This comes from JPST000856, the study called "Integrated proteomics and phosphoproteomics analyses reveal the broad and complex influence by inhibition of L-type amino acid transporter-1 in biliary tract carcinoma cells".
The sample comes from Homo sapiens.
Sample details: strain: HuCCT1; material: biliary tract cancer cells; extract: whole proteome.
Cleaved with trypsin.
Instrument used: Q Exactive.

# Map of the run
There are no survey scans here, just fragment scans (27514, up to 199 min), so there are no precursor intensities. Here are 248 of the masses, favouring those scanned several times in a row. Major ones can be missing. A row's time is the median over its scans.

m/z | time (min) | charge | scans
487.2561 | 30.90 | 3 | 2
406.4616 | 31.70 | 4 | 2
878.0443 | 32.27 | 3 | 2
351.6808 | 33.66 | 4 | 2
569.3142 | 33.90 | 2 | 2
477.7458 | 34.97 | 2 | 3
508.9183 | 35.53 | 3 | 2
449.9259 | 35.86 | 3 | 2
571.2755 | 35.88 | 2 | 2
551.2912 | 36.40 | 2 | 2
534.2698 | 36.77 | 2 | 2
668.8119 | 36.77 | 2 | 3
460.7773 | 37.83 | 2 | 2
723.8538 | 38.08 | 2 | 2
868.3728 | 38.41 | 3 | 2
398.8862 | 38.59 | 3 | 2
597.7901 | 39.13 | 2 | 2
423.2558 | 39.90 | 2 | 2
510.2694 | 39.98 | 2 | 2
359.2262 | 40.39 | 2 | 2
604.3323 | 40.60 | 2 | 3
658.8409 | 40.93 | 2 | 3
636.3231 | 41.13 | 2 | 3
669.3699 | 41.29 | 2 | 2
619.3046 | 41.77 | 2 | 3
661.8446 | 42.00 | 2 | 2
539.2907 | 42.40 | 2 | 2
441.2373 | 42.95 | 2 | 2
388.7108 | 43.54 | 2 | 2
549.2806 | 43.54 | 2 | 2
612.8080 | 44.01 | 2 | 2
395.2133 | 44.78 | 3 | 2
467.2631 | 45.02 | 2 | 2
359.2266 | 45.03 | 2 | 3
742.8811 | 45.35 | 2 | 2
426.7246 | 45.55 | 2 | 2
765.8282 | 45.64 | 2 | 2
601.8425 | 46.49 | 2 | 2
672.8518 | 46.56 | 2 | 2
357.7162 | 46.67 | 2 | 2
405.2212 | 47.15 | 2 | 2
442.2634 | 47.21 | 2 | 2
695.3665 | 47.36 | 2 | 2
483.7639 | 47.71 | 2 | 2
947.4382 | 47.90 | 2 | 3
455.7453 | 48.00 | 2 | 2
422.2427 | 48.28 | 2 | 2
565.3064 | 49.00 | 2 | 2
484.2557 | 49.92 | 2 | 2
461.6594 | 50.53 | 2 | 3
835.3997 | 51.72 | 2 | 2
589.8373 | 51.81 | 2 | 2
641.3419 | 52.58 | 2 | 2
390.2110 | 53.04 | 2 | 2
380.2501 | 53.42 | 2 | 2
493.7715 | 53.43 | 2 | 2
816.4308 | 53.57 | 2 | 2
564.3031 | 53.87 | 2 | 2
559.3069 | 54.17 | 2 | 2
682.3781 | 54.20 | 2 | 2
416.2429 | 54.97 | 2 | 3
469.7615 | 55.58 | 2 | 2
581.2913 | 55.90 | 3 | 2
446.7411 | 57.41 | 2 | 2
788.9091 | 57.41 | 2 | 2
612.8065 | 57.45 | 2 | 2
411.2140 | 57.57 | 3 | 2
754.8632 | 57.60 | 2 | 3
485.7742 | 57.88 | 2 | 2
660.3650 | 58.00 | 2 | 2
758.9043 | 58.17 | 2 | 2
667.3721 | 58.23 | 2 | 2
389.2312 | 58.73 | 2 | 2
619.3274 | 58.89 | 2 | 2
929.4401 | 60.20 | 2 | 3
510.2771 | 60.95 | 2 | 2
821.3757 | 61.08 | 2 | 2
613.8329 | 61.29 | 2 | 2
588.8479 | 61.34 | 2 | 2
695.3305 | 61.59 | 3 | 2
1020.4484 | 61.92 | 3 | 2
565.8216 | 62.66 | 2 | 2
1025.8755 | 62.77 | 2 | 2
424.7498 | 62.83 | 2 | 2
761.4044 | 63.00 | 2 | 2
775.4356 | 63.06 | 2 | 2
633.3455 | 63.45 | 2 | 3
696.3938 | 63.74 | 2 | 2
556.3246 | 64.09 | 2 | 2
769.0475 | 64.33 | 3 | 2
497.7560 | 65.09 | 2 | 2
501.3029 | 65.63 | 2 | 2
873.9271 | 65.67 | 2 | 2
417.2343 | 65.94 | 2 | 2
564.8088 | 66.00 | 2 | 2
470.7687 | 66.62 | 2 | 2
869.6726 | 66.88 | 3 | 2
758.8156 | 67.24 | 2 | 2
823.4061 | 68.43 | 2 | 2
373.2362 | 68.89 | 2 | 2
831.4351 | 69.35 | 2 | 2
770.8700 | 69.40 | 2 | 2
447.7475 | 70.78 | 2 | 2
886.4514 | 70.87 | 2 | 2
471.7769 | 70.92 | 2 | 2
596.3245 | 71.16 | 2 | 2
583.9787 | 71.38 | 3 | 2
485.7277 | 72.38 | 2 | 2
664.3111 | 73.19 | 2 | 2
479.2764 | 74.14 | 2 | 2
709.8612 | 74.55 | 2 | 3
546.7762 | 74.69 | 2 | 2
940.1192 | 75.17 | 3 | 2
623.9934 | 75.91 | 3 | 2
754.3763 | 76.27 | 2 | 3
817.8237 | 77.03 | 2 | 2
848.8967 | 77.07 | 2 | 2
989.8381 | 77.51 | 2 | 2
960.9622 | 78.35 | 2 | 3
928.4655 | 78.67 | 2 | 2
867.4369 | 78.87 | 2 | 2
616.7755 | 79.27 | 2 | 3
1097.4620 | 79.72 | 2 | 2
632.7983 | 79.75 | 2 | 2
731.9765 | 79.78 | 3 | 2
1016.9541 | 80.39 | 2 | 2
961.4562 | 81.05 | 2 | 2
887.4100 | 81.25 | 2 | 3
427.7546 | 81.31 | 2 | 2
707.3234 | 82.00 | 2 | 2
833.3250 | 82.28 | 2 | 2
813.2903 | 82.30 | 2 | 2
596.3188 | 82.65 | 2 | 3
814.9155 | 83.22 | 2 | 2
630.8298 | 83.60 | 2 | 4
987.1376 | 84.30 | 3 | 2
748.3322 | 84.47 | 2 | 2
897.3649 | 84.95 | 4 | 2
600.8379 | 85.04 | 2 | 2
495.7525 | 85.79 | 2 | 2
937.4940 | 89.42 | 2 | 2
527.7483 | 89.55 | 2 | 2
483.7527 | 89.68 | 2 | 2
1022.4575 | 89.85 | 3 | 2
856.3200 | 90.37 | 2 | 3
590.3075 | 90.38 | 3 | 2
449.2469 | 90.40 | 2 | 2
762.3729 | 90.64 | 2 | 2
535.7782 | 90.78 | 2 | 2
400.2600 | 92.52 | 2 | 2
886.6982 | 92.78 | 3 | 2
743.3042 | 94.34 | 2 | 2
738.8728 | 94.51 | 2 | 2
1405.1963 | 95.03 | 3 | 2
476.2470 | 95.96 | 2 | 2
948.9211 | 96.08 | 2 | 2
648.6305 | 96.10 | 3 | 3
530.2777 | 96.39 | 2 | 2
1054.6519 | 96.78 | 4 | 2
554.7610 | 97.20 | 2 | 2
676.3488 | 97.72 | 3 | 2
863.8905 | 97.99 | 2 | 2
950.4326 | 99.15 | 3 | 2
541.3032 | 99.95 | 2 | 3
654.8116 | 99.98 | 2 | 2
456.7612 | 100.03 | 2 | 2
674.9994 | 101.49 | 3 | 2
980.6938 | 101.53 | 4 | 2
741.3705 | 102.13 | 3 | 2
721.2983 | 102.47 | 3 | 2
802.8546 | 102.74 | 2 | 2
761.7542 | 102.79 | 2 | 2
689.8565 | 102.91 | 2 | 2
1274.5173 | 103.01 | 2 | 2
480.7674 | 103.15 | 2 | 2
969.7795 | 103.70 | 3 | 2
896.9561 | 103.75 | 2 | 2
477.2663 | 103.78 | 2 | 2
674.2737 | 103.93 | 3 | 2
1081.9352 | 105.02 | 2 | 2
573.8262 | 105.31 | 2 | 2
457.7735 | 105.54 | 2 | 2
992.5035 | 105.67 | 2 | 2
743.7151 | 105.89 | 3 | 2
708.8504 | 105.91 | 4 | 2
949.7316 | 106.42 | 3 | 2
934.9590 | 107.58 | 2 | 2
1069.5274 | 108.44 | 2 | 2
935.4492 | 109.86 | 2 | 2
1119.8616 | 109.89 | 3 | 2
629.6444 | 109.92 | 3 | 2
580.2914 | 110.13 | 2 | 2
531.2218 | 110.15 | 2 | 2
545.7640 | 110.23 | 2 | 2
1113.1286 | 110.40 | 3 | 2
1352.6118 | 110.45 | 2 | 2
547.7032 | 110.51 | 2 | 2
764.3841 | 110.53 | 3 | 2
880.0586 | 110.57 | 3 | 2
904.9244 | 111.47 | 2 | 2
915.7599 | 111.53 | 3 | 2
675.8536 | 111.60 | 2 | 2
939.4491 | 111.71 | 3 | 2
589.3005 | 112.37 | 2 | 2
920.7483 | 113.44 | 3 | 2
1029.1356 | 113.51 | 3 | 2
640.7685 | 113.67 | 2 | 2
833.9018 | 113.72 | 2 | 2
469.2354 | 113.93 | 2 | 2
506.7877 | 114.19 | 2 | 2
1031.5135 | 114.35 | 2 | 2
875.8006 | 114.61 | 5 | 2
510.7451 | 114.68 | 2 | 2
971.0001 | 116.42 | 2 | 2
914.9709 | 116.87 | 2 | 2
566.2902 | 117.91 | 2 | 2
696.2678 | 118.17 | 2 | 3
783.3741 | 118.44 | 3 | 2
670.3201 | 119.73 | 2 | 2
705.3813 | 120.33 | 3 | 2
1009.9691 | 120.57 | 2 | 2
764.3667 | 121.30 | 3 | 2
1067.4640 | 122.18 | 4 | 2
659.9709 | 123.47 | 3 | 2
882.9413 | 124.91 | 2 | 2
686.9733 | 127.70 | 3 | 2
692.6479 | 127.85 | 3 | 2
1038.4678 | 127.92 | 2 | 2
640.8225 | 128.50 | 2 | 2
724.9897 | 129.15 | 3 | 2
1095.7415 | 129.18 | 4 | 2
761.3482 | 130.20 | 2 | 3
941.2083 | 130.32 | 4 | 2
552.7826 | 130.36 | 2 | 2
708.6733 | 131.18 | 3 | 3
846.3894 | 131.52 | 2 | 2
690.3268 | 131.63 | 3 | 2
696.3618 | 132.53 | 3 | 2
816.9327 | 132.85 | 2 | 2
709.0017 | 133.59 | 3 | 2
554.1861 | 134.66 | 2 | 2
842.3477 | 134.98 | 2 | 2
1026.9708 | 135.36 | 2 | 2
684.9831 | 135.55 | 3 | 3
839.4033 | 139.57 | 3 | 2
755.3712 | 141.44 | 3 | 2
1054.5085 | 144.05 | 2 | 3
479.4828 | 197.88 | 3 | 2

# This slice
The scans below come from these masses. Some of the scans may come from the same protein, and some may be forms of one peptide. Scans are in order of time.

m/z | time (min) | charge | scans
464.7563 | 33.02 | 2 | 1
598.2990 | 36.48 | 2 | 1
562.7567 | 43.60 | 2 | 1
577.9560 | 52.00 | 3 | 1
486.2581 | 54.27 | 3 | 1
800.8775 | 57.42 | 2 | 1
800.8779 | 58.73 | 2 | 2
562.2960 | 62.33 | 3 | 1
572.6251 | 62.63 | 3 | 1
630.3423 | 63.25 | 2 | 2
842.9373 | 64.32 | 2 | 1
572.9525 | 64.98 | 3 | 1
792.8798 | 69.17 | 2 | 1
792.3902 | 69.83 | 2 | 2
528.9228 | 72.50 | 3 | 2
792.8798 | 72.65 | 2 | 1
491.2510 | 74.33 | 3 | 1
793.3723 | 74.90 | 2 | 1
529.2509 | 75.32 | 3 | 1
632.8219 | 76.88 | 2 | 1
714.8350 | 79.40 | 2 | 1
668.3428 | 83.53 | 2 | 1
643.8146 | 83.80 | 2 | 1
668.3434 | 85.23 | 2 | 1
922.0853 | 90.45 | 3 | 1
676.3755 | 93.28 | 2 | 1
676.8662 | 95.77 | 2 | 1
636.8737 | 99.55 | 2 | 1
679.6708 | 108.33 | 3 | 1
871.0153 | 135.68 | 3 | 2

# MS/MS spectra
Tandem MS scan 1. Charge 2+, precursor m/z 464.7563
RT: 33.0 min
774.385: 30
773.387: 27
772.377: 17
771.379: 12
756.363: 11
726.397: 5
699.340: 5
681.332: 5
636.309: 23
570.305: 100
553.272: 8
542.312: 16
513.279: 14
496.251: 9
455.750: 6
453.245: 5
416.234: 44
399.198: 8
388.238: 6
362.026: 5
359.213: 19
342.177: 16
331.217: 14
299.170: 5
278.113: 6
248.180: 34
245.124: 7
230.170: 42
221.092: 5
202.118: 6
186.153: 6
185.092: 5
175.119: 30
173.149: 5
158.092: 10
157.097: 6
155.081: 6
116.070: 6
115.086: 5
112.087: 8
Rank 1: (tmt)-Q(deam)GPGPSR
ID confidence: almost certain
Protein: Keratin, type I cytoskeletal 19 (KRT19, P08727) (or a close relative)
Ions assigned: 175.119 y1 +R, 359.213 b1 +(tmt)-Q(deam), 416.234 b2 +G, 513.279 b3 +P, 570.305 b4 +G, 158.092 y1-NH3, 245.124 y2-NH3, 342.177 y3-NH3, 399.198 y4-NH3, 331.217 a1, 388.238 a2, 542.312 a4, 455.750 prec-H2O 2+, 155.081 GP internal, 157.097 PS-CO internal, 185.092 PS internal, 112.087 imm. R-NH3, 230.170 tag ion

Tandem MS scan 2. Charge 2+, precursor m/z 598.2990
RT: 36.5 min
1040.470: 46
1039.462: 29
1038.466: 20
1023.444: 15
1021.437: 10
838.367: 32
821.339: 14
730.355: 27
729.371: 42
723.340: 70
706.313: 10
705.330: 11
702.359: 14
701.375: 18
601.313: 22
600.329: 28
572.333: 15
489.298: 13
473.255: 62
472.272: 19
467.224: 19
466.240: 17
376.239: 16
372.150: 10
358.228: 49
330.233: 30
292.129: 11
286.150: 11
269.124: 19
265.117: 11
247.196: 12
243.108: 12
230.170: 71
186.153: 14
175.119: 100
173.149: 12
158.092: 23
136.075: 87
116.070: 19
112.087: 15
Rank 1: (tmt)-QN(deam)QEYQR
ID confidence: almost certain
Protein: Keratin, type I cytoskeletal 19 (KRT19, P08727) (or a close relative)
Ions assigned: 175.119 y1 +R, 466.240 y3 +YQ, 723.340 y5 +QE, 838.367 y6 +N(deam), 358.228 b1 +(tmt)-Q, 473.255 b2 +N(deam), 601.313 b3 +Q, 730.355 b4 +E, 158.092 y1-NH3, 286.150 y2-NH3, 705.330 y5-H2O, 706.313 y5-NH3, 821.339 y6-NH3, 330.233 a1, 702.359 a4, 292.129 YQ internal, 112.087 imm. R-NH3, 136.075 imm. Y, 230.170 tag ion

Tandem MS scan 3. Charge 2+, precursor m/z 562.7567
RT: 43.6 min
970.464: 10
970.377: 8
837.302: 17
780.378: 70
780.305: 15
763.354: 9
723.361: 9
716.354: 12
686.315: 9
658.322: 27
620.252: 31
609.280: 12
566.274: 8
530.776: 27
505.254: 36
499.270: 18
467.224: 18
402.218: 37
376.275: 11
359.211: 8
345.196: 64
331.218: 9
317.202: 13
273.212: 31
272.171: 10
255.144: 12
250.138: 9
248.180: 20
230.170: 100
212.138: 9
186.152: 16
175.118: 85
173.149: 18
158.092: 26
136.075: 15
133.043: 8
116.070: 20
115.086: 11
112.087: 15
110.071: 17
Rank 1: (tmt)-DC(cam)DC(cam)GLR
ID confidence: highly likely
Protein: Suppressor of tumorigenicity 14 protein (ST14, Q9Y5Y6)
Ions assigned: 175.118 y1 +R, 505.254 y4 +C(cam)GL, 780.305 y6 +C(cam)D, 345.196 b1 +(tmt)-D, 620.252 b3 +C(cam)D, 837.302 b5 +C(cam)G, 158.092 y1-NH3, 317.202 a1, 112.087 imm. R-NH3, 133.043 imm. C(cam), 230.170 tag ion

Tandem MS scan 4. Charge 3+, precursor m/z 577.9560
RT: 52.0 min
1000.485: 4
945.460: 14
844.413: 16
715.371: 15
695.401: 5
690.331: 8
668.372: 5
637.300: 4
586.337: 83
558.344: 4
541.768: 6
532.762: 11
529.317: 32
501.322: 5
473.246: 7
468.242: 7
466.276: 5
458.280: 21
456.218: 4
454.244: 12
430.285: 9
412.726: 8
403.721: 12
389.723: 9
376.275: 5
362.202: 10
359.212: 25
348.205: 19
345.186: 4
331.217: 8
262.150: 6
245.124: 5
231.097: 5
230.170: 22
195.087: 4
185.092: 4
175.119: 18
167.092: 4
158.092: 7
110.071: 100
Rank 1: (tmt)-EVAGHTEQ(deam)LQM(ox)SR
ID confidence: more likely than not
Not ruled out: (tmt)-EVAGHTEQLQ(deam)M(ox)SR (less likely)
The site of the modification is ambiguous.
Protein: Keratin, type I cytoskeletal 19 (KRT19, P08727) (or a close relative)
Ions assigned (first sequence): 175.119 y1 +R, 262.150 y2 +S, 359.212 b1 +(tmt)-E, 458.280 b2 +V, 529.317 b3 +A, 586.337 b4 +G, 362.202 b5 2+ +H, 412.726 b6 2+ +T, 541.768 b8 2+ +EQ(deam), 158.092 y1-NH3, 245.124 y2-NH3, 345.186 y3-CH4SO, 473.246 y4-CH4SO, 715.371 y6-CH4SO, 844.413 y7-CH4SO, 945.460 y8-CH4SO, 403.721 b6-H2O 2+, 468.242 b7-H2O 2+, 532.762 b8-H2O 2+, 331.217 a1, 430.285 a2, 501.322 a3, 558.344 a4, 167.092 GH-CO internal, 195.087 GH internal, 231.097 TE internal, 110.071 imm. H, 230.170 tag ion

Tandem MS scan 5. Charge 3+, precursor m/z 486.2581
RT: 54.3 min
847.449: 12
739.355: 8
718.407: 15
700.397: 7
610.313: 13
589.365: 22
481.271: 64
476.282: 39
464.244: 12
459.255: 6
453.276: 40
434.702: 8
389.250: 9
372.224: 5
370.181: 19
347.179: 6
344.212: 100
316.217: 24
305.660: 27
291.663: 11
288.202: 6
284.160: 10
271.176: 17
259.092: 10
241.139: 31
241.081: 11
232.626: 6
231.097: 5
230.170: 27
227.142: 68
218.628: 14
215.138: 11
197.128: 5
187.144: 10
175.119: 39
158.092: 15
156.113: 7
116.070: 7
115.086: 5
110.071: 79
Rank 1: (tmt)-NHEEEISTLR
ID confidence: almost certain
Protein: Keratin, type I cytoskeletal 19 (KRT19, P08727) (or a close relative)
Ions assigned: 175.119 y1 +R, 288.202 y2 +L, 389.250 y3 +T, 476.282 y4 +S, 589.365 y5 +I, 718.407 y6 +E, 847.449 y7 +E, 344.212 b1 +(tmt)-N, 481.271 b2 +H, 241.139 b2 2+, 610.313 b3 +E, 305.660 b3 2+, 739.355 b4 +E, 370.181 b4 2+, 434.702 b5 2+ +E, 158.092 y1-NH3, 271.176 y2-NH3, 372.224 y3-NH3, 459.255 y4-NH3, 700.397 y6-H2O, 464.244 b2-NH3, 232.626 b2-NH3 2+, 316.217 a1, 453.276 a2, 187.144 TL-CO internal, 197.128 TL-H2O internal, 215.138 TL internal, 231.097 EE-CO internal, 241.081 EE-H2O internal, 259.092 EE internal, 110.071 imm. H, 230.170 tag ion

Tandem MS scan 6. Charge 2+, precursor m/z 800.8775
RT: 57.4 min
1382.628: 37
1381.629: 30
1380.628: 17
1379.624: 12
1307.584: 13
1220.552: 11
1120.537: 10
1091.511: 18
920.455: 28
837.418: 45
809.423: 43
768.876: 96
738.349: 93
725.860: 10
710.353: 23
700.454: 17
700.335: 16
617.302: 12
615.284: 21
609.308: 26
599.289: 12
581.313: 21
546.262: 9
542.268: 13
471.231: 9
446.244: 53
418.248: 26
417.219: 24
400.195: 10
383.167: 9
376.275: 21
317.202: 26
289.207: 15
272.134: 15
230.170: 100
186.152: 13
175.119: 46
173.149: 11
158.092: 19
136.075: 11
Rank 1: (tmt)-SQ(deam)YEVM(ox)AEQNR
ID confidence: almost certain
Protein: Keratin, type I cytoskeletal 19 (KRT19, P08727) (or a close relative)
Ions assigned: 175.119 y1 +R, 417.219 y3 +QN, 546.262 y4 +E, 617.302 y5 +A, 317.202 b1 +(tmt)-S, 446.244 b2 +Q(deam), 609.308 b3 +Y, 738.349 b4 +E, 837.418 b5 +V, 158.092 y1-NH3, 272.134 y2-NH3, 400.195 y3-NH3, 599.289 y5-H2O, 700.335 y6-CH4SO, 1091.511 y9-CH4SO, 1220.552 y10-CH4SO, 920.455 b6-CH4SO, 1120.537 b8-CH4SO, 289.207 a1, 418.248 a2, 581.313 a3, 710.353 a4, 809.423 a5, 768.876 prec-CH4SO 2+, 136.075 imm. Y, 230.170 tag ion

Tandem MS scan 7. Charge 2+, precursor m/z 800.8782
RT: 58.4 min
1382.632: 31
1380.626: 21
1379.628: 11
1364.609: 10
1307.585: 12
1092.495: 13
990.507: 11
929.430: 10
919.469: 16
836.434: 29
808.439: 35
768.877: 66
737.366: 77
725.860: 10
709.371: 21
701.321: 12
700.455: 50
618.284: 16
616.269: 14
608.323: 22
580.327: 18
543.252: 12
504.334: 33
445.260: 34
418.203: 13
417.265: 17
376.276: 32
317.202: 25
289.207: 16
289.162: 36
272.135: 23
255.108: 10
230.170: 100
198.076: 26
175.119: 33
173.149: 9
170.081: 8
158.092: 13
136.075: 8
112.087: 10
Rank 1: (tmt)-SQYEVM(ox)AEQ(deam)NR
ID confidence: almost certain
Protein: Keratin, type I cytoskeletal 19 (KRT19, P08727) (or a close relative)
Ions assigned: 175.119 y1 +R, 289.162 y2 +N, 418.203 y3 +Q(deam), 618.284 y5 +AE, 317.202 b1 +(tmt)-S, 445.260 b2 +Q, 608.323 b3 +Y, 737.366 b4 +E, 836.434 b5 +V, 158.092 y1-NH3, 272.135 y2-NH3, 701.321 y6-CH4SO, 929.430 y8-CH4SO, 1092.495 y9-CH4SO, 919.469 b6-CH4SO, 990.507 b7-CH4SO, 289.207 a1, 417.265 a2, 580.327 a3, 709.371 a4, 808.439 a5, 768.877 prec-CH4SO 2+, 112.087 imm. R-NH3, 136.075 imm. Y, 230.170 tag ion

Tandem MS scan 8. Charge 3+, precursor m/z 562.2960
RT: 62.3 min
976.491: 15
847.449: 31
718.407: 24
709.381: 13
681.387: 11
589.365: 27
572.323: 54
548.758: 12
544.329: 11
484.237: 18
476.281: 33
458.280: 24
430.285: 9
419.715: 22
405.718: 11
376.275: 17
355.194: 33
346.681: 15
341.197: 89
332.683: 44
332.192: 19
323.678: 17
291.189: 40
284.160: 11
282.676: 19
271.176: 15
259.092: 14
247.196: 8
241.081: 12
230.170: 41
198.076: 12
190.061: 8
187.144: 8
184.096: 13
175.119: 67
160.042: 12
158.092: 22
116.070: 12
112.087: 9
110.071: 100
Against scan 5, this peptide measures about 228.11 Da heavier. The peaks in common include that scan's y1, y4, y5, y6 and y7. Moved by the same mass, divided by the ion's charge: that scan's b1 to 572.323 (b2 here), b2 to 709.381 (b3 here), b2 2+ to 355.194 (b3 2+ here), b3 2+ to 419.715 (b4 2+ here), b4 2+ to 484.237 (b5 2+ here).
Rank 1: (tmt)-K(succ)NHEEEISTLR
ID confidence: highly likely
Protein: Keratin, type I cytoskeletal 19 (KRT19, P08727) (or a close relative)
Ions assigned: 175.119 y1 +R, 476.281 y4 +STL, 589.365 y5 +I, 718.407 y6 +E, 847.449 y7 +E, 976.491 y8 +E, 458.280 b1 +(tmt)-K(succ), 572.323 b2 +N, 709.381 b3 +H, 355.194 b3 2+, 419.715 b4 2+ +E, 484.237 b5 2+ +E, 548.758 b6 2+ +E, 158.092 y1-NH3, 271.176 y2-NH3, 346.681 b3-NH3 2+, 430.285 a1, 544.329 a2, 681.387 a3, 241.081 EE-H2O internal, 259.092 EE internal, 110.071 imm. H, 112.087 imm. R-NH3, 230.170 tag ion

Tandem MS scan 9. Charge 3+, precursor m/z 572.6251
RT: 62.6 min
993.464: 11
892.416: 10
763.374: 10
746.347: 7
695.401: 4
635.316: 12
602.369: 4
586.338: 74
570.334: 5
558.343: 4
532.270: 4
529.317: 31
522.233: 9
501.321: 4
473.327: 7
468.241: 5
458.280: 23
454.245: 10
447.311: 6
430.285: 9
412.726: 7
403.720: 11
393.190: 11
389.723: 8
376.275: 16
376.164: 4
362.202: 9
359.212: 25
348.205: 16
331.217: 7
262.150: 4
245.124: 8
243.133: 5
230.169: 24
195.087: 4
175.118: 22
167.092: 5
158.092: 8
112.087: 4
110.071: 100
Rank 1: (tmt)-EVAGHTEQLQ(deam)MSR
ID confidence: almost certain
Protein: Keratin, type I cytoskeletal 19 (KRT19, P08727) (or a close relative)
Ions assigned: 175.118 y1 +R, 262.150 y2 +S, 393.190 y3 +M, 522.233 y4 +Q(deam), 635.316 y5 +L, 763.374 y6 +Q, 892.416 y7 +E, 993.464 y8 +T, 359.212 b1 +(tmt)-E, 458.280 b2 +V, 529.317 b3 +A, 586.338 b4 +G, 362.202 b5 2+ +H, 412.726 b6 2+ +T, 158.092 y1-NH3, 245.124 y2-NH3, 376.164 y3-NH3, 746.347 y6-NH3, 403.720 b6-H2O 2+, 468.241 b7-H2O 2+, 532.270 b8-H2O 2+, 331.217 a1, 430.285 a2, 501.321 a3, 558.343 a4, 167.092 GH-CO internal, 195.087 GH internal, 243.133 LQ(deam) internal, 110.071 imm. H, 112.087 imm. R-NH3, 230.169 tag ion

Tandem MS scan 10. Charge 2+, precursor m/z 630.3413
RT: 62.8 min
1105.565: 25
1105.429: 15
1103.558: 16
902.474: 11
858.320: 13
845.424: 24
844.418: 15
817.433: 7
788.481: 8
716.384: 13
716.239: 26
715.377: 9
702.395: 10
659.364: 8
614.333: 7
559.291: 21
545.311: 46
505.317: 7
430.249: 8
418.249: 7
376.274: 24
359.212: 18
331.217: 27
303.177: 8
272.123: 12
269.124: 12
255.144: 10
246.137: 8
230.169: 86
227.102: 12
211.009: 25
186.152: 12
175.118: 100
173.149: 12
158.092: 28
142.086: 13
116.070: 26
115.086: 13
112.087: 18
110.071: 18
Rank 1: (tmt)-EAEVGELQR
ID confidence: almost certain
Protein: Tuftelin (TUFT1, Q9NNX1)
Ions assigned: 175.118 y1 +R, 303.177 y2 +Q, 359.212 b1 +(tmt)-E, 430.249 b2 +A, 559.291 b3 +E, 715.377 b5 +VG, 844.418 b6 +E, 158.092 y1-NH3, 331.217 a1, 112.087 imm. R-NH3, 230.169 tag ion

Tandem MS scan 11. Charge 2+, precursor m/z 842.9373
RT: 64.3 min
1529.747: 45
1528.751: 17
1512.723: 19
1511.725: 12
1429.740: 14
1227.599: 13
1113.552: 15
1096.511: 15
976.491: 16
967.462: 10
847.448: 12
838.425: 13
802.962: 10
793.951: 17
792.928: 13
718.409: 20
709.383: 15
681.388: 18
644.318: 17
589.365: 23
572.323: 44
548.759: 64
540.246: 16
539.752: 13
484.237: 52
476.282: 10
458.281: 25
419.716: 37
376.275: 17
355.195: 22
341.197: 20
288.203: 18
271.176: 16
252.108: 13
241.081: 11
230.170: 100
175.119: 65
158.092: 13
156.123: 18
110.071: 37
Same neutral mass as scan 8, in a different charge state, but 2 min later. The peaks in common include that scan's b5 2+, b6 2+, y1, y4, y5, y6, y7 and y8.
Rank 1: (tmt)-K(succ)NHEEEISTLR
ID confidence: highly likely
Protein: Keratin, type I cytoskeletal 19 (KRT19, P08727) (or a close relative)
Ions assigned: 175.119 y1 +R, 288.203 y2 +L, 476.282 y4 +ST, 589.365 y5 +I, 718.409 y6 +E, 847.448 y7 +E, 976.491 y8 +E, 1113.552 y9 +H, 1227.599 y10 +N, 458.281 b1 +(tmt)-K(succ), 572.323 b2 +N, 709.383 b3 +H, 838.425 b4 +E, 967.462 b5 +E, 484.237 b5 2+, 1096.511 b6 +E, 548.759 b6 2+, 158.092 y1-NH3, 271.176 y2-NH3, 539.752 b6-H2O 2+, 540.246 b6-NH3 2+, 681.388 a3, 252.108 NH internal, 110.071 imm. H, 230.170 tag ion

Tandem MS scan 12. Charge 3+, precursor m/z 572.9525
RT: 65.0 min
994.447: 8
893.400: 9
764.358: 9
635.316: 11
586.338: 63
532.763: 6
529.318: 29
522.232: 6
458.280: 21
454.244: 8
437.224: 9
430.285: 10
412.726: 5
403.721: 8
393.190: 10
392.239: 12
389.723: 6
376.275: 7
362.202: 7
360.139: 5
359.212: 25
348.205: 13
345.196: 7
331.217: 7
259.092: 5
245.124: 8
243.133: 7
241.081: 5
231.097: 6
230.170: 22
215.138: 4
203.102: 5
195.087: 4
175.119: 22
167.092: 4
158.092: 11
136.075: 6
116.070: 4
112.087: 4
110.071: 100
Against scan 9, this peptide measures about 0.98 Da heavier. The peaks in common include that scan's b3, b4, b5 2+, b6 2+, y1, y3, y4 and y5. Shifted by that mass: scan 9's y6 to 764.358, y7 to 893.400, y8 to 994.447.
Rank 1: (tmt)-EVAGHTEQ(deam)LQ(deam)MSR
ID confidence: almost certain
Protein: Keratin, type I cytoskeletal 19 (KRT19, P08727) (or a close relative)
Ions assigned: 175.119 y1 +R, 393.190 y3 +MS, 522.232 y4 +Q(deam), 635.316 y5 +L, 764.358 y6 +Q(deam), 893.400 y7 +E, 994.447 y8 +T, 359.212 b1 +(tmt)-E, 458.280 b2 +V, 529.318 b3 +A, 586.338 b4 +G, 362.202 b5 2+ +H, 412.726 b6 2+ +T, 158.092 y1-NH3, 245.124 y2-NH3, 403.721 b6-H2O 2+, 532.763 b8-H2O 2+, 331.217 a1, 430.285 a2, 167.092 GH-CO internal, 195.087 GH internal, 203.102 TE-CO internal, 215.138 Q(deam)L-CO internal, 231.097 TE internal, 241.081 EQ(deam)-H2O internal, 243.133 Q(deam)L internal, 259.092 EQ(deam) internal, 360.139 TEQ(deam) internal, 110.071 imm. H, 112.087 imm. R-NH3, 230.170 tag ion

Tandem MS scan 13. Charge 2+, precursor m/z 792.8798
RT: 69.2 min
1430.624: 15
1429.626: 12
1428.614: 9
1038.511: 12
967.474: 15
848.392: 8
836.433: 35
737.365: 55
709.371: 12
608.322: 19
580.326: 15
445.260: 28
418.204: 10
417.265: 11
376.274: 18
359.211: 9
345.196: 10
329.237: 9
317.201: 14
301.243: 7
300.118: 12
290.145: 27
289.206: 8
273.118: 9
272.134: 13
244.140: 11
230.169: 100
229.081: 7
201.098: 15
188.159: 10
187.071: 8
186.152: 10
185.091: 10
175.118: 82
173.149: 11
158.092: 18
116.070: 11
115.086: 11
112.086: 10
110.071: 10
Compared with scan 7, the neutral mass is about 16.00 Da lighter. Shared peaks include that scan's b1, b2, b3, b4, b5, y1 and y3.
Rank 1: (tmt)-SQYEVMAEQN(deam)R
ID confidence: almost certain
Protein: Keratin, type I cytoskeletal 19 (KRT19, P08727) (or a close relative)
Ions assigned: 175.118 y1 +R, 290.145 y2 +N(deam), 418.204 y3 +Q, 848.392 y7, 317.201 b1 +(tmt)-S, 445.260 b2 +Q, 608.322 b3 +Y, 737.365 b4 +E, 836.433 b5 +V, 967.474 b6 +M, 1038.511 b7 +A, 158.092 y1-NH3, 272.134 y2-H2O, 273.118 y2-NH3, 289.206 a1, 417.265 a2, 580.326 a3, 709.371 a4, 112.086 imm. R-NH3, 230.169 tag ion

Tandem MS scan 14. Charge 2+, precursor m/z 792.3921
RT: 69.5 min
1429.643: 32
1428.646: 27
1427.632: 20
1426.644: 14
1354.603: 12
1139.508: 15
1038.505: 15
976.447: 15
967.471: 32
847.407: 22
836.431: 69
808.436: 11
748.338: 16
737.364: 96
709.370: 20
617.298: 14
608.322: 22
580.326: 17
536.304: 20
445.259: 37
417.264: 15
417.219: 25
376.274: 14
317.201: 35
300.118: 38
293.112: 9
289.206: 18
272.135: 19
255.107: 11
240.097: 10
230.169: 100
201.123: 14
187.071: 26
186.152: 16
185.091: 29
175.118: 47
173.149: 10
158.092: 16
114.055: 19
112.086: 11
Against scan 13, this peptide measures about 0.98 Da lighter. Shared peaks include that scan's b1, b2, b3, b4, b5, b6, b7 and y1. Shifted by that mass: that scan's y3 to 417.219, y7 to 847.407.
Rank 1: (tmt)-SQYEVMAEQNR
ID confidence: highly likely
Protein: Keratin, type I cytoskeletal 19 (KRT19, P08727) (or a close relative)
Ions assigned: 175.118 y1 +R, 417.219 y3 +QN, 617.298 y5 +AE, 748.338 y6 +M, 847.407 y7 +V, 976.447 y8 +E, 1139.508 y9 +Y, 317.201 b1 +(tmt)-S, 445.259 b2 +Q, 608.322 b3 +Y, 737.364 b4 +E, 836.431 b5 +V, 967.471 b6 +M, 1038.505 b7 +A, 158.092 y1-NH3, 272.135 y2-NH3, 289.206 a1, 417.264 a2, 580.326 a3, 709.370 a4, 808.436 a5, 293.112 YE internal, 112.086 imm. R-NH3, 230.169 tag ion

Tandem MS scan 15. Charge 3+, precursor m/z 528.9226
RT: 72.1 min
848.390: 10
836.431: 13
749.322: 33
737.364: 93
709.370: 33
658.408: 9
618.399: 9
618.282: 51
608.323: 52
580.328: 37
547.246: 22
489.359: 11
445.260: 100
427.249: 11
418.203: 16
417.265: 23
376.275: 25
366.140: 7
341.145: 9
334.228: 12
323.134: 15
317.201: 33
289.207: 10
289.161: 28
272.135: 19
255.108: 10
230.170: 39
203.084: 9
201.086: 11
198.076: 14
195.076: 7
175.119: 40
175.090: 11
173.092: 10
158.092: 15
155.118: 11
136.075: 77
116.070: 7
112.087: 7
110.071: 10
The same neutral mass as scan 13, in a different charge state, but 3 min later. A modification may sit on another residue here, which would move the fragments between the two sites. Shared peaks include scan 13's b1, b2, b3, b4, b5, y1, y3 and y7.
Rank 1: (tmt)-SQYEVMAEQ(deam)NR
ID confidence: almost certain
Protein: Keratin, type I cytoskeletal 19 (KRT19, P08727) (or a close relative)
Ions assigned: 175.119 y1 +R, 289.161 y2 +N, 418.203 y3 +Q(deam), 547.246 y4 +E, 618.282 y5 +A, 749.322 y6 +M, 848.390 y7 +V, 317.201 b1 +(tmt)-S, 445.260 b2 +Q, 608.323 b3 +Y, 737.364 b4 +E, 836.431 b5 +V, 158.092 y1-NH3, 272.135 y2-NH3, 427.249 b2-H2O, 289.207 a1, 417.265 a2, 580.328 a3, 709.370 a4, 173.092 AE-CO internal, 175.090 MA-CO internal, 201.086 AE internal, 203.084 MA internal, 112.087 imm. R-NH3, 136.075 imm. Y, 230.170 tag ion

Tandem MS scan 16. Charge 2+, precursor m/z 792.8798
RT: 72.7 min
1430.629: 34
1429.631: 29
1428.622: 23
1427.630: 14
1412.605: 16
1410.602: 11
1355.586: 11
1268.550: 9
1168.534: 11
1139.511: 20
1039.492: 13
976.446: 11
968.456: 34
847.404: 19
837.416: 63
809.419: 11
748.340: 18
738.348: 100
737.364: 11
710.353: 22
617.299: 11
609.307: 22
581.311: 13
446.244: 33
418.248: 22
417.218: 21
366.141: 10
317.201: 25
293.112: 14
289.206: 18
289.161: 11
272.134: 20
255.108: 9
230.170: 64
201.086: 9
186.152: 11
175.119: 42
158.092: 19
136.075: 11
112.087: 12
The same neutral mass as scan 15, in a different charge state. A modification may sit on another residue here, which would move the fragments between the two sites. The peaks in common include scan 15's b1, y1 and y2.
Rank 1: (tmt)-SQ(deam)YEVMAEQNR
ID confidence: almost certain
Protein: Keratin, type I cytoskeletal 19 (KRT19, P08727) (or a close relative)
Ions assigned: 175.119 y1 +R, 289.161 y2 +N, 417.218 y3 +Q, 617.299 y5 +AE, 748.340 y6 +M, 847.404 y7 +V, 976.446 y8 +E, 1139.511 y9 +Y, 1268.550 y10 +Q(deam), 317.201 b1 +(tmt)-S, 446.244 b2 +Q(deam), 609.307 b3 +Y, 738.348 b4 +E, 837.416 b5 +V, 968.456 b6 +M, 1039.492 b7 +A, 1168.534 b8 +E, 158.092 y1-NH3, 272.134 y2-NH3, 289.206 a1, 418.248 a2, 581.311 a3, 710.353 a4, 809.419 a5, 201.086 AE internal, 293.112 Q(deam)Y internal, 112.087 imm. R-NH3, 136.075 imm. Y, 230.170 tag ion

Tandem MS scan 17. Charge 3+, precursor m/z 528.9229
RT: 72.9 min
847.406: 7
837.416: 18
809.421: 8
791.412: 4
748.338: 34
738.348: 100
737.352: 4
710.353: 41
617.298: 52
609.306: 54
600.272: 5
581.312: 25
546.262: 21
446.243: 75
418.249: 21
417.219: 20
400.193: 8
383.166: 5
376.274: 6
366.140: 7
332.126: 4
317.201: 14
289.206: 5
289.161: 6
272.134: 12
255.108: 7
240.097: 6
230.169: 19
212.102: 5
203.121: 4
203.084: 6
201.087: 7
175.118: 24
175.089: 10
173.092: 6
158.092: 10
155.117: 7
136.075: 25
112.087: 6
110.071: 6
Same precursor as scan 15. A modification may sit on another residue here, which would move the fragments between the two sites. Shared peaks include that scan's b1, y1 and y2.
Rank 1: (tmt)-SQ(deam)YEVMAEQNR
ID confidence: almost certain
Protein: Keratin, type I cytoskeletal 19 (KRT19, P08727) (or a close relative)
Ions assigned: 175.118 y1 +R, 289.161 y2 +N, 417.219 y3 +Q, 546.262 y4 +E, 617.298 y5 +A, 748.338 y6 +M, 847.406 y7 +V, 317.201 b1 +(tmt)-S, 446.243 b2 +Q(deam), 609.306 b3 +Y, 738.348 b4 +E, 837.416 b5 +V, 158.092 y1-NH3, 272.134 y2-NH3, 400.193 y3-NH3, 600.272 y5-NH3, 289.206 a1, 418.249 a2, 581.312 a3, 710.353 a4, 809.421 a5, 173.092 AE-CO internal, 175.089 MA-CO internal, 201.087 AE internal, 203.084 MA internal, 332.126 MAE internal, 112.087 imm. R-NH3, 136.075 imm. Y, 230.169 tag ion

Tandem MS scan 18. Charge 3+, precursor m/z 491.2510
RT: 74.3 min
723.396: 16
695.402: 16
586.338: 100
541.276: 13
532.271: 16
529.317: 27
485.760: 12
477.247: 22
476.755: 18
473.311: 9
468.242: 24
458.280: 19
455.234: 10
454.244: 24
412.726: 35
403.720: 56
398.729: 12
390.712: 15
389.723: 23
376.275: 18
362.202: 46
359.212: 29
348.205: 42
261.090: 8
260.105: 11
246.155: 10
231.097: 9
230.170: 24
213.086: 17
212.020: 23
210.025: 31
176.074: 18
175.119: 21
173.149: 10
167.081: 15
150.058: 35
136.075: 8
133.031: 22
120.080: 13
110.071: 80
Relative to scan 9, this peptide measures about 244.12 Da lighter. Recurring here: that scan's b1, b2, b3, b4, b5 2+ and b6 2+.
Rank 1: (tmt)-EVAGHTEQLQM
ID confidence: almost certain
Protein: Keratin, type I cytoskeletal 19 (KRT19, P08727) (or a close relative)
Ions assigned: 150.058 y1 +M, 359.212 b1 +(tmt)-E, 458.280 b2 +V, 529.317 b3 +A, 586.338 b4 +G, 723.396 b5 +H, 362.202 b5 2+, 412.726 b6 2+ +T, 477.247 b7 2+ +E, 541.276 b8 2+ +Q, 260.105 y2-H2O, 261.090 y2-NH3, 403.720 b6-H2O 2+, 468.242 b7-H2O 2+, 532.271 b8-H2O 2+, 695.402 a5, 213.086 TE-H2O internal, 231.097 TE internal, 110.071 imm. H, 230.170 tag ion

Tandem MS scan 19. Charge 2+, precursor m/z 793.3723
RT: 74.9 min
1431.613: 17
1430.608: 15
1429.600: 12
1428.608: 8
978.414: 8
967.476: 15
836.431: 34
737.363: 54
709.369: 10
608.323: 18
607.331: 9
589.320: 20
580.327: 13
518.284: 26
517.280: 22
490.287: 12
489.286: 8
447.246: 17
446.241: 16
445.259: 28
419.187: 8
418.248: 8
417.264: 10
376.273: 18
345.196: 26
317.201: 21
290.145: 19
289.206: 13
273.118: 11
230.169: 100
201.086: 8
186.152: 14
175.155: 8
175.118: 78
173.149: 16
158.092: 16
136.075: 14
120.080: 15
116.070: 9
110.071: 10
Compared with scan 17, this peptide measures about 0.98 Da heavier. The peaks in common include scan 17's b1 and y1. Shifted by that mass: that scan's y2 to 290.145.
Rank 1: (tmt)-SQYEVMAEQ(deam)N(deam)R
ID confidence: almost certain
Protein: Keratin, type I cytoskeletal 19 (KRT19, P08727) (or a close relative)
Ions assigned: 175.118 y1 +R, 290.145 y2 +N(deam), 419.187 y3 +Q(deam), 978.414 y8, 317.201 b1 +(tmt)-S, 445.259 b2 +Q, 608.323 b3 +Y, 737.363 b4 +E, 836.431 b5 +V, 967.476 b6 +M, 158.092 y1-NH3, 273.118 y2-NH3, 289.206 a1, 417.264 a2, 580.327 a3, 709.369 a4, 201.086 AE internal, 136.075 imm. Y, 230.169 tag ion

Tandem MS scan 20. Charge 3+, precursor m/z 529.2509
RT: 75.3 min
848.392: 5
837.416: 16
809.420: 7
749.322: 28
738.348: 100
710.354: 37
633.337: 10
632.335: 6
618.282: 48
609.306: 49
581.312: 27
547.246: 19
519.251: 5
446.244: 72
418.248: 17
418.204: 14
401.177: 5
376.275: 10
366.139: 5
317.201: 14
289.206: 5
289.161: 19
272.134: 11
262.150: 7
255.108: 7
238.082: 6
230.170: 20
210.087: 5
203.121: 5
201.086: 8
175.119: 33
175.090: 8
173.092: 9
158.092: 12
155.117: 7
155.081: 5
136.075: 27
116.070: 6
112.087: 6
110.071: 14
Relative to scan 17, the neutral mass is about 0.98 Da heavier. The peaks in common include scan 17's b1, b2, b3, b4, b5, y1 and y2. Moved by the same mass: that scan's y3 to 418.204, y4 to 547.246, y5 to 618.282, y6 to 749.322, y7 to 848.392.
Rank 1: (tmt)-SQ(deam)YEVMAEQ(deam)NR
ID confidence: almost certain
Protein: Keratin, type I cytoskeletal 19 (KRT19, P08727) (or a close relative)
Ions assigned: 175.119 y1 +R, 289.161 y2 +N, 418.204 y3 +Q(deam), 547.246 y4 +E, 618.282 y5 +A, 749.322 y6 +M, 848.392 y7 +V, 317.201 b1 +(tmt)-S, 446.244 b2 +Q(deam), 609.306 b3 +Y, 738.348 b4 +E, 837.416 b5 +V, 158.092 y1-NH3, 272.134 y2-NH3, 401.177 y3-NH3, 289.206 a1, 418.248 a2, 581.312 a3, 710.354 a4, 809.420 a5, 173.092 AE-CO internal, 201.086 AE internal, 112.087 imm. R-NH3, 136.075 imm. Y, 230.170 tag ion

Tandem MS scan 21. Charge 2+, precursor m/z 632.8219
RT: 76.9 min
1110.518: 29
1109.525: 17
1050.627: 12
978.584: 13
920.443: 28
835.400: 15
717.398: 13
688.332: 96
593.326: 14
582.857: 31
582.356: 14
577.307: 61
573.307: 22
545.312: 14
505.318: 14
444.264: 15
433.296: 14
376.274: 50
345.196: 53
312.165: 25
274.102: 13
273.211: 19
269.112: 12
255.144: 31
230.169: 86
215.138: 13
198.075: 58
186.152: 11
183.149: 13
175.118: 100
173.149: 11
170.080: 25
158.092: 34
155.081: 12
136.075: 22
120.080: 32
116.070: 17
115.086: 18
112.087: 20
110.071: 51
Rank 1: (tmt)-N(deam)VEDFTGPR
ID confidence: almost certain
Protein: Signal peptidase complex subunit 3 (SPCS3, P61009)
Ions assigned: 175.118 y1 +R, 577.307 y5, 920.443 y8 +VED, 345.196 b1 +(tmt)-N(deam), 444.264 b2 +V, 573.307 b3 +E, 688.332 b4 +D, 835.400 b5 +F, 158.092 y1-NH3, 255.144 y2-NH3, 312.165 y3-NH3, 545.312 a3, 155.081 GP internal, 112.087 imm. R-NH3, 120.080 imm. F, 230.169 tag ion

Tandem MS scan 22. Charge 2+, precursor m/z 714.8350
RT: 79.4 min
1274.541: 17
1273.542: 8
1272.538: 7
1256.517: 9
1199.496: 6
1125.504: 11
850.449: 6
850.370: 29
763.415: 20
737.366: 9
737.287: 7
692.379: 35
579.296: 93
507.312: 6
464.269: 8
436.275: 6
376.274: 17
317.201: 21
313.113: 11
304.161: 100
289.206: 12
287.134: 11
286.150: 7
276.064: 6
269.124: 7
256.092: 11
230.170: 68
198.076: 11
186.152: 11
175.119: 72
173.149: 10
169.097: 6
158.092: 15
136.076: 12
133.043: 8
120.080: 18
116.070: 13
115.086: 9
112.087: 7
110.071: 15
Rank 1: (tmt)-SFDLASC(cam)DER
ID confidence: almost certain
Protein: Suppressor of tumorigenicity 14 protein (ST14, Q9Y5Y6)
Ions assigned: 175.119 y1 +R, 304.161 y2 +E, 737.287 y6, 850.370 y7 +L, 317.201 b1 +(tmt)-S, 464.269 b2 +F, 579.296 b3 +D, 692.379 b4 +L, 763.415 b5 +A, 850.449 b6 +S, 1125.504 b8 +C(cam)D, 158.092 y1-NH3, 286.150 y2-H2O, 287.134 y2-NH3, 289.206 a1, 436.275 a2, 276.064 C(cam)D internal, 112.087 imm. R-NH3, 120.080 imm. F, 133.043 imm. C(cam), 230.170 tag ion

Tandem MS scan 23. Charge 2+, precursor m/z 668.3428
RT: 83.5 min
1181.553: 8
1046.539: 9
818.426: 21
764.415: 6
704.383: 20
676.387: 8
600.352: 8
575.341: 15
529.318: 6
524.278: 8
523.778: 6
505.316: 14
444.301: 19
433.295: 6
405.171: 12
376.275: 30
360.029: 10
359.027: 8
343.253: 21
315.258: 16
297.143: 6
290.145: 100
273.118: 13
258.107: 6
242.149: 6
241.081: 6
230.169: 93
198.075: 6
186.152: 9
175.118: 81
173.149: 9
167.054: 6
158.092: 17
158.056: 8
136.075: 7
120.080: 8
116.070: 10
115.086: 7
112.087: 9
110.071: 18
Rank 1: (tmt)-LTMQ(deam)NLN(deam)DR
ID confidence: more likely than not
Not ruled out: (tmt)-ITMQ(deam)NLN(deam)DR (less likely)
The sequence fits with Ile and with Leu.
Protein: Keratin, type I cytoskeletal 19 (KRT19, P08727) (or a close relative)
Ions assigned (first sequence): 175.118 y1 +R, 290.145 y2 +D, 405.171 y3 +N(deam), 343.253 b1 +(tmt)-L, 444.301 b2 +T, 575.341 b3 +M, 704.383 b4 +Q(deam), 818.426 b5 +N, 1046.539 b7 +LN(deam), 158.092 y1-NH3, 273.118 y2-NH3, 315.258 a1, 676.387 a4, 112.087 imm. R-NH3, 230.169 tag ion

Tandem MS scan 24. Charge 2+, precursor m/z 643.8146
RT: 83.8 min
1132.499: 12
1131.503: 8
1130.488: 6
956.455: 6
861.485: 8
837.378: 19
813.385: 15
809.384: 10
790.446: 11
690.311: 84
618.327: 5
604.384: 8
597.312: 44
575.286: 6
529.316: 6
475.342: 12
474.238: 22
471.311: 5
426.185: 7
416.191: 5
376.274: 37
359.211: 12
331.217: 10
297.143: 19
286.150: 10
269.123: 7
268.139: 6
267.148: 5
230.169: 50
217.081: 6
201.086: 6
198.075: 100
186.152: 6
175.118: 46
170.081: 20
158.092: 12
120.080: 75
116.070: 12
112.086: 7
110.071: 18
Rank 1: (tmt)-EDTDFFQR
ID confidence: almost certain
Protein: Complex I intermediate-associated protein 30, mitochondrial (NDUFAF1, Q9Y375)
Ions assigned: 175.118 y1 +R, 597.312 y4 +FFQ, 813.385 y6 +TD, 359.211 b1 +(tmt)-E, 474.238 b2 +D, 575.286 b3 +T, 690.311 b4 +D, 837.378 b5 +F, 158.092 y1-NH3, 286.150 y2-NH3, 331.217 a1, 809.384 a5, 217.081 DT internal, 112.086 imm. R-NH3, 120.080 imm. F, 230.169 tag ion

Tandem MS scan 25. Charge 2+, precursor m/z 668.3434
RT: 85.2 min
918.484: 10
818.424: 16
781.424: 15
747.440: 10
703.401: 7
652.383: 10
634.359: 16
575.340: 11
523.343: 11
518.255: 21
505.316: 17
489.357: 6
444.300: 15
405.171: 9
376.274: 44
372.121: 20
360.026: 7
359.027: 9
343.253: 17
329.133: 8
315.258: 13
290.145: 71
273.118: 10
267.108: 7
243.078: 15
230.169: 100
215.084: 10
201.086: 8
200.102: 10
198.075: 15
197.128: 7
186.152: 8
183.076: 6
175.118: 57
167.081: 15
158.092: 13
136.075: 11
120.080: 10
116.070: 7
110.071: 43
Rank 1: (tmt)-LTMQN(deam)LN(deam)DR
ID confidence: more likely than not
Not ruled out: (tmt)-ITMQN(deam)LN(deam)DR (less likely)
The sequence fits with Ile and with Leu.
Protein: Keratin, type I cytoskeletal 19 (KRT19, P08727) (or a close relative)
Ions assigned (first sequence): 175.118 y1 +R, 290.145 y2 +D, 405.171 y3 +N(deam), 518.255 y4 +L, 343.253 b1 +(tmt)-L, 444.300 b2 +T, 575.340 b3 +M, 703.401 b4 +Q, 818.424 b5 +N(deam), 158.092 y1-NH3, 273.118 y2-NH3, 315.258 a1, 230.169 tag ion

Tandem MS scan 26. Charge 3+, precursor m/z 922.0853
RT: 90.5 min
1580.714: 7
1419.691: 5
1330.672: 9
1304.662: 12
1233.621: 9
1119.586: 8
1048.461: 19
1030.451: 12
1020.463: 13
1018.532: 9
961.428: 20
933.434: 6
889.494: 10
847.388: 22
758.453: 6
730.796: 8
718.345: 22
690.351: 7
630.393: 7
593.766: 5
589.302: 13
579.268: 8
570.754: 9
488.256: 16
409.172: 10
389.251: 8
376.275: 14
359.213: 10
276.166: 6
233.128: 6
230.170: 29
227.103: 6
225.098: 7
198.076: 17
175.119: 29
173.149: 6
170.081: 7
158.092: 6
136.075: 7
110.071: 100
Rank 1: (tmt)-EETEENSHC(cam)DANTEMQQILTR
ID confidence: almost certain
Protein: Nucleolar GTP-binding protein 2 (GNL2, Q13823)
Ions assigned: 175.119 y1 +R, 276.166 y2 +T, 389.251 y3 +L, 630.393 y5 +QI, 758.453 y6 +Q, 889.494 y7 +M, 1018.532 y8 +E, 1119.586 y9 +T, 1233.621 y10 +N, 1304.662 y11 +A, 1419.691 y12 +D, 359.213 b1 +(tmt)-E, 488.256 b2 +E, 589.302 b3 +T, 718.345 b4 +E, 847.388 b5 +E, 961.428 b6 +N, 1048.461 b7 +S, 730.796 b10 2+ +HC(cam)D, 158.092 y1-NH3, 1030.451 b7-H2O, 690.351 a4, 933.434 a6, 1020.463 a7, 225.098 SH internal, 110.071 imm. H, 230.170 tag ion

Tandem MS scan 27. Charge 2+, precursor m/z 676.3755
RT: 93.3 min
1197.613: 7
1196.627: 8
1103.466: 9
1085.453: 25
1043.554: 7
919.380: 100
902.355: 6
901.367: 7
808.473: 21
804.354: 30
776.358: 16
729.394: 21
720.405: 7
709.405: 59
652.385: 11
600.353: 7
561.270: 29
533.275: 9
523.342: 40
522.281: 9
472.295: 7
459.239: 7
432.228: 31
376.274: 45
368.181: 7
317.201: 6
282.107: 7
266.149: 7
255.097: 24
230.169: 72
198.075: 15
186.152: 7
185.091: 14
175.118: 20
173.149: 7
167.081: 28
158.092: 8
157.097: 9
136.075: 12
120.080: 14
Rank 1: (tmt)-LEQEIATYR
ID confidence: highly likely
Protein: Keratin, type I cytoskeletal 19 (KRT19, P08727) (or a close relative)
Ions assigned: 175.118 y1 +R, 472.295 b2 +(tmt)-LE, 600.353 b3 +Q, 729.394 b4 +E, 158.092 y1-NH3, 368.181 y6-NH3 2+, 136.075 imm. Y, 230.169 tag ion

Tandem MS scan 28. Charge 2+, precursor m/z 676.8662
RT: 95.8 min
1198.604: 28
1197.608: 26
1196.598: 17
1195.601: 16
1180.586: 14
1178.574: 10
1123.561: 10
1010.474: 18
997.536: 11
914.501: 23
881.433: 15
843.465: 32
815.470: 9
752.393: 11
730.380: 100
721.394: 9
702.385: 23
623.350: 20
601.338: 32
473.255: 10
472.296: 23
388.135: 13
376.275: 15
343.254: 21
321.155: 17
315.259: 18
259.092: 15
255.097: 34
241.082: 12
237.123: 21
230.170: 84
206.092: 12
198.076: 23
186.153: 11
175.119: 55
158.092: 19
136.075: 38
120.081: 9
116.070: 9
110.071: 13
Relative to scan 27, the neutral mass is about 0.98 Da heavier. Shared peaks include scan 27's b2 and y1. Moved by the same mass: scan 27's b3 to 601.338, b4 to 730.380.
Rank 1: (tmt)-LEQ(deam)EIATYR
ID confidence: almost certain
Protein: Keratin, type I cytoskeletal 19 (KRT19, P08727) (or a close relative)
Ions assigned: 175.119 y1 +R, 623.350 y5, 752.393 y6 +E, 881.433 y7 +Q(deam), 1010.474 y8 +E, 343.254 b1 +(tmt)-L, 472.296 b2 +E, 601.338 b3 +Q(deam), 730.380 b4 +E, 843.465 b5 +I, 914.501 b6 +A, 158.092 y1-NH3, 321.155 y2-NH3, 997.536 b7-H2O, 315.259 a1, 702.385 a4, 815.470 a5, 241.082 EQ(deam)-H2O internal, 259.092 EQ(deam) internal, 388.135 EQ(deam)E internal, 136.075 imm. Y, 230.170 tag ion

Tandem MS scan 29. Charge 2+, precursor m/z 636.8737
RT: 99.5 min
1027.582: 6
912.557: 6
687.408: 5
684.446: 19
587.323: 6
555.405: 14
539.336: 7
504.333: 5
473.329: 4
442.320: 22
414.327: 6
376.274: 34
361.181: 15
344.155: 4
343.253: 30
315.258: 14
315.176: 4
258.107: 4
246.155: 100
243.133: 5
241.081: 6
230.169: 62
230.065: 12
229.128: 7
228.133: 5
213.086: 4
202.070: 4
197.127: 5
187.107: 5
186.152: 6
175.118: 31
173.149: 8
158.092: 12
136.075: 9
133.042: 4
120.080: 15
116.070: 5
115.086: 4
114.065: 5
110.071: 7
Rank 1: (tmt)-IVLQ(deam)IDN(deam)AR
ID confidence: almost certain
Protein: Keratin, type I cytoskeletal 19 (KRT19, P08727) (or a close relative)
Ions assigned: 175.118 y1 +R, 246.155 y2 +A, 361.181 y3 +N(deam), 343.253 b1 +(tmt)-I, 442.320 b2 +V, 555.405 b3 +L, 684.446 b4 +Q(deam), 912.557 b6 +ID, 1027.582 b7 +N(deam), 158.092 y1-NH3, 229.128 y2-NH3, 344.155 y3-NH3, 315.258 a1, 414.327 a2, 243.133 LQ(deam) internal, 230.169 tag ion

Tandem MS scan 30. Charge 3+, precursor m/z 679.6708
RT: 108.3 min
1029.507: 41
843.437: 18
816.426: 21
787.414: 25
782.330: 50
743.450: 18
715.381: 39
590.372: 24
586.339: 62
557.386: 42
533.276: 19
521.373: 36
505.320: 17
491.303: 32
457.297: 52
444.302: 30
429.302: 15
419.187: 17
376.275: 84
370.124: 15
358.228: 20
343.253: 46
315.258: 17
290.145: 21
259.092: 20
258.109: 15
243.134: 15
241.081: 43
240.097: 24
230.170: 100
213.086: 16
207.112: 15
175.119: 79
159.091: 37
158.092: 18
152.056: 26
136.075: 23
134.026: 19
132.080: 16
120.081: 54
Rank 1: (tmt)-AGVEEQEGLLSFQ(deam)EDR
ID confidence: highly likely
Protein: Envoplakin (EVPL, Q92817)
Ions assigned: 175.119 y1 +R, 290.145 y2 +D, 419.187 y3 +E, 782.330 y6 +SFQ(deam), 358.228 b2 +(tmt)-AG, 457.297 b3 +V, 586.339 b4 +E, 715.381 b5 +E, 843.437 b6 +Q, 1029.507 b8 +EG, 158.092 y1-NH3, 429.302 a3, 120.081 imm. F, 230.170 tag ion

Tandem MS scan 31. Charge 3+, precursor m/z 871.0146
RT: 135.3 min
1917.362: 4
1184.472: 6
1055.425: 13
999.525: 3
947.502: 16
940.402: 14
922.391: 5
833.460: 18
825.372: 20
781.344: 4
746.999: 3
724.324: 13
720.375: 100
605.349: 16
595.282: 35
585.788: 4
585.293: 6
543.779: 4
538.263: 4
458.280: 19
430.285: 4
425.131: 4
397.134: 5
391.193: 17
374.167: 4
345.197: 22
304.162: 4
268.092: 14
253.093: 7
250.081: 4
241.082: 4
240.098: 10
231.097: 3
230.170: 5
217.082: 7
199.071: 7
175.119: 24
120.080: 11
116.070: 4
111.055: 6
Rank 1: not identified

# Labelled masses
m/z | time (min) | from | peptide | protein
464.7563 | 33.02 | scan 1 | (tmt)-Q(deam)GPGPSR | KRT19 (or a close relative)
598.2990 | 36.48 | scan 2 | (tmt)-QN(deam)QEYQR | KRT19 (or a close relative)
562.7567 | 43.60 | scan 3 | (tmt)-DC(cam)DC(cam)GLR | ST14
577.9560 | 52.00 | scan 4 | (tmt)-EVAGHTEQ(deam)LQM(ox)SR (site uncertain) | KRT19 (or a close relative)
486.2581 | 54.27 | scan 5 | (tmt)-NHEEEISTLR | KRT19 (or a close relative)
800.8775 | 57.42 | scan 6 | (tmt)-SQ(deam)YEVM(ox)AEQNR | KRT19 (or a close relative)
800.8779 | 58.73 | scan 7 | (tmt)-SQYEVM(ox)AEQ(deam)NR | KRT19 (or a close relative)
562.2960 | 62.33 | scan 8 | (tmt)-K(succ)NHEEEISTLR | KRT19 (or a close relative)
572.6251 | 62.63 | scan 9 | (tmt)-EVAGHTEQLQ(deam)MSR | KRT19 (or a close relative)
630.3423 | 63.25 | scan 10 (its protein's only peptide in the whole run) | (tmt)-EAEVGELQR | TUFT1 (rests on one peptide)
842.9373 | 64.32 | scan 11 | (tmt)-K(succ)NHEEEISTLR | KRT19 (or a close relative)
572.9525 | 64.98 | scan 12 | (tmt)-EVAGHTEQ(deam)LQ(deam)MSR | KRT19 (or a close relative)
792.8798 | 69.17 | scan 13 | (tmt)-SQYEVMAEQN(deam)R | KRT19 (or a close relative)
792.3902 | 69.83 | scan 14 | (tmt)-SQYEVMAEQNR | KRT19 (or a close relative)
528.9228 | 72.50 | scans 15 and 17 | (tmt)-SQ(deam)YEVMAEQNR | KRT19 (or a close relative)
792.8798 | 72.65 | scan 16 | (tmt)-SQ(deam)YEVMAEQNR | KRT19 (or a close relative)
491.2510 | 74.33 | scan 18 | (tmt)-EVAGHTEQLQM | KRT19 (or a close relative)
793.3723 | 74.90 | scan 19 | (tmt)-SQYEVMAEQ(deam)N(deam)R | KRT19 (or a close relative)
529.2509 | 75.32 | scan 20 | (tmt)-SQ(deam)YEVMAEQ(deam)NR | KRT19 (or a close relative)
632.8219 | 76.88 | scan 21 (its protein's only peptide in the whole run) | (tmt)-N(deam)VEDFTGPR | SPCS3 (rests on one peptide)
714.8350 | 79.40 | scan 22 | (tmt)-SFDLASC(cam)DER | ST14
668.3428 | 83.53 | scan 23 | (tmt)-LTMQ(deam)NLN(deam)DR (I or L uncertain) | KRT19 (or a close relative)
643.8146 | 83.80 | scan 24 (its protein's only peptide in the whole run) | (tmt)-EDTDFFQR | NDUFAF1 (rests on one peptide)
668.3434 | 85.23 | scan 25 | (tmt)-LTMQN(deam)LN(deam)DR (I or L uncertain) | KRT19 (or a close relative)
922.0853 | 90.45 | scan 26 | (tmt)-EETEENSHC(cam)DANTEMQQILTR | GNL2
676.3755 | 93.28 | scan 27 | (tmt)-LEQEIATYR | KRT19 (or a close relative)
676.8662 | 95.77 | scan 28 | (tmt)-LEQ(deam)EIATYR | KRT19 (or a close relative)
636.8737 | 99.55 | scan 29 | (tmt)-IVLQ(deam)IDN(deam)AR | KRT19 (or a close relative)
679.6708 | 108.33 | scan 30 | (tmt)-AGVEEQEGLLSFQ(deam)EDR | EVPL
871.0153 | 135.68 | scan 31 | unassigned | -

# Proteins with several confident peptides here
- Scans 1, 2, 4, 5, 6, 7, 8, 9, 11, 12, 13, 14, 15, 16, 17, 18, 19, 20, 23, 25, 27, 28 and 29: 10 peptides of Keratin, type I cytoskeletal 19 (KRT19, P08727). These scans cover residues 82-90, 119-125, 151-159, 216-226, 254-264, 281-293, 359-365 and 373-381 of its 400 residues. 3 of the peptides could also come from a close relative.
- Scans 3 and 22: 2 peptides of Suppressor of tumorigenicity 14 protein (ST14, Q9Y5Y6). These scans cover residues 262-271 and 601-607 of its 855 residues.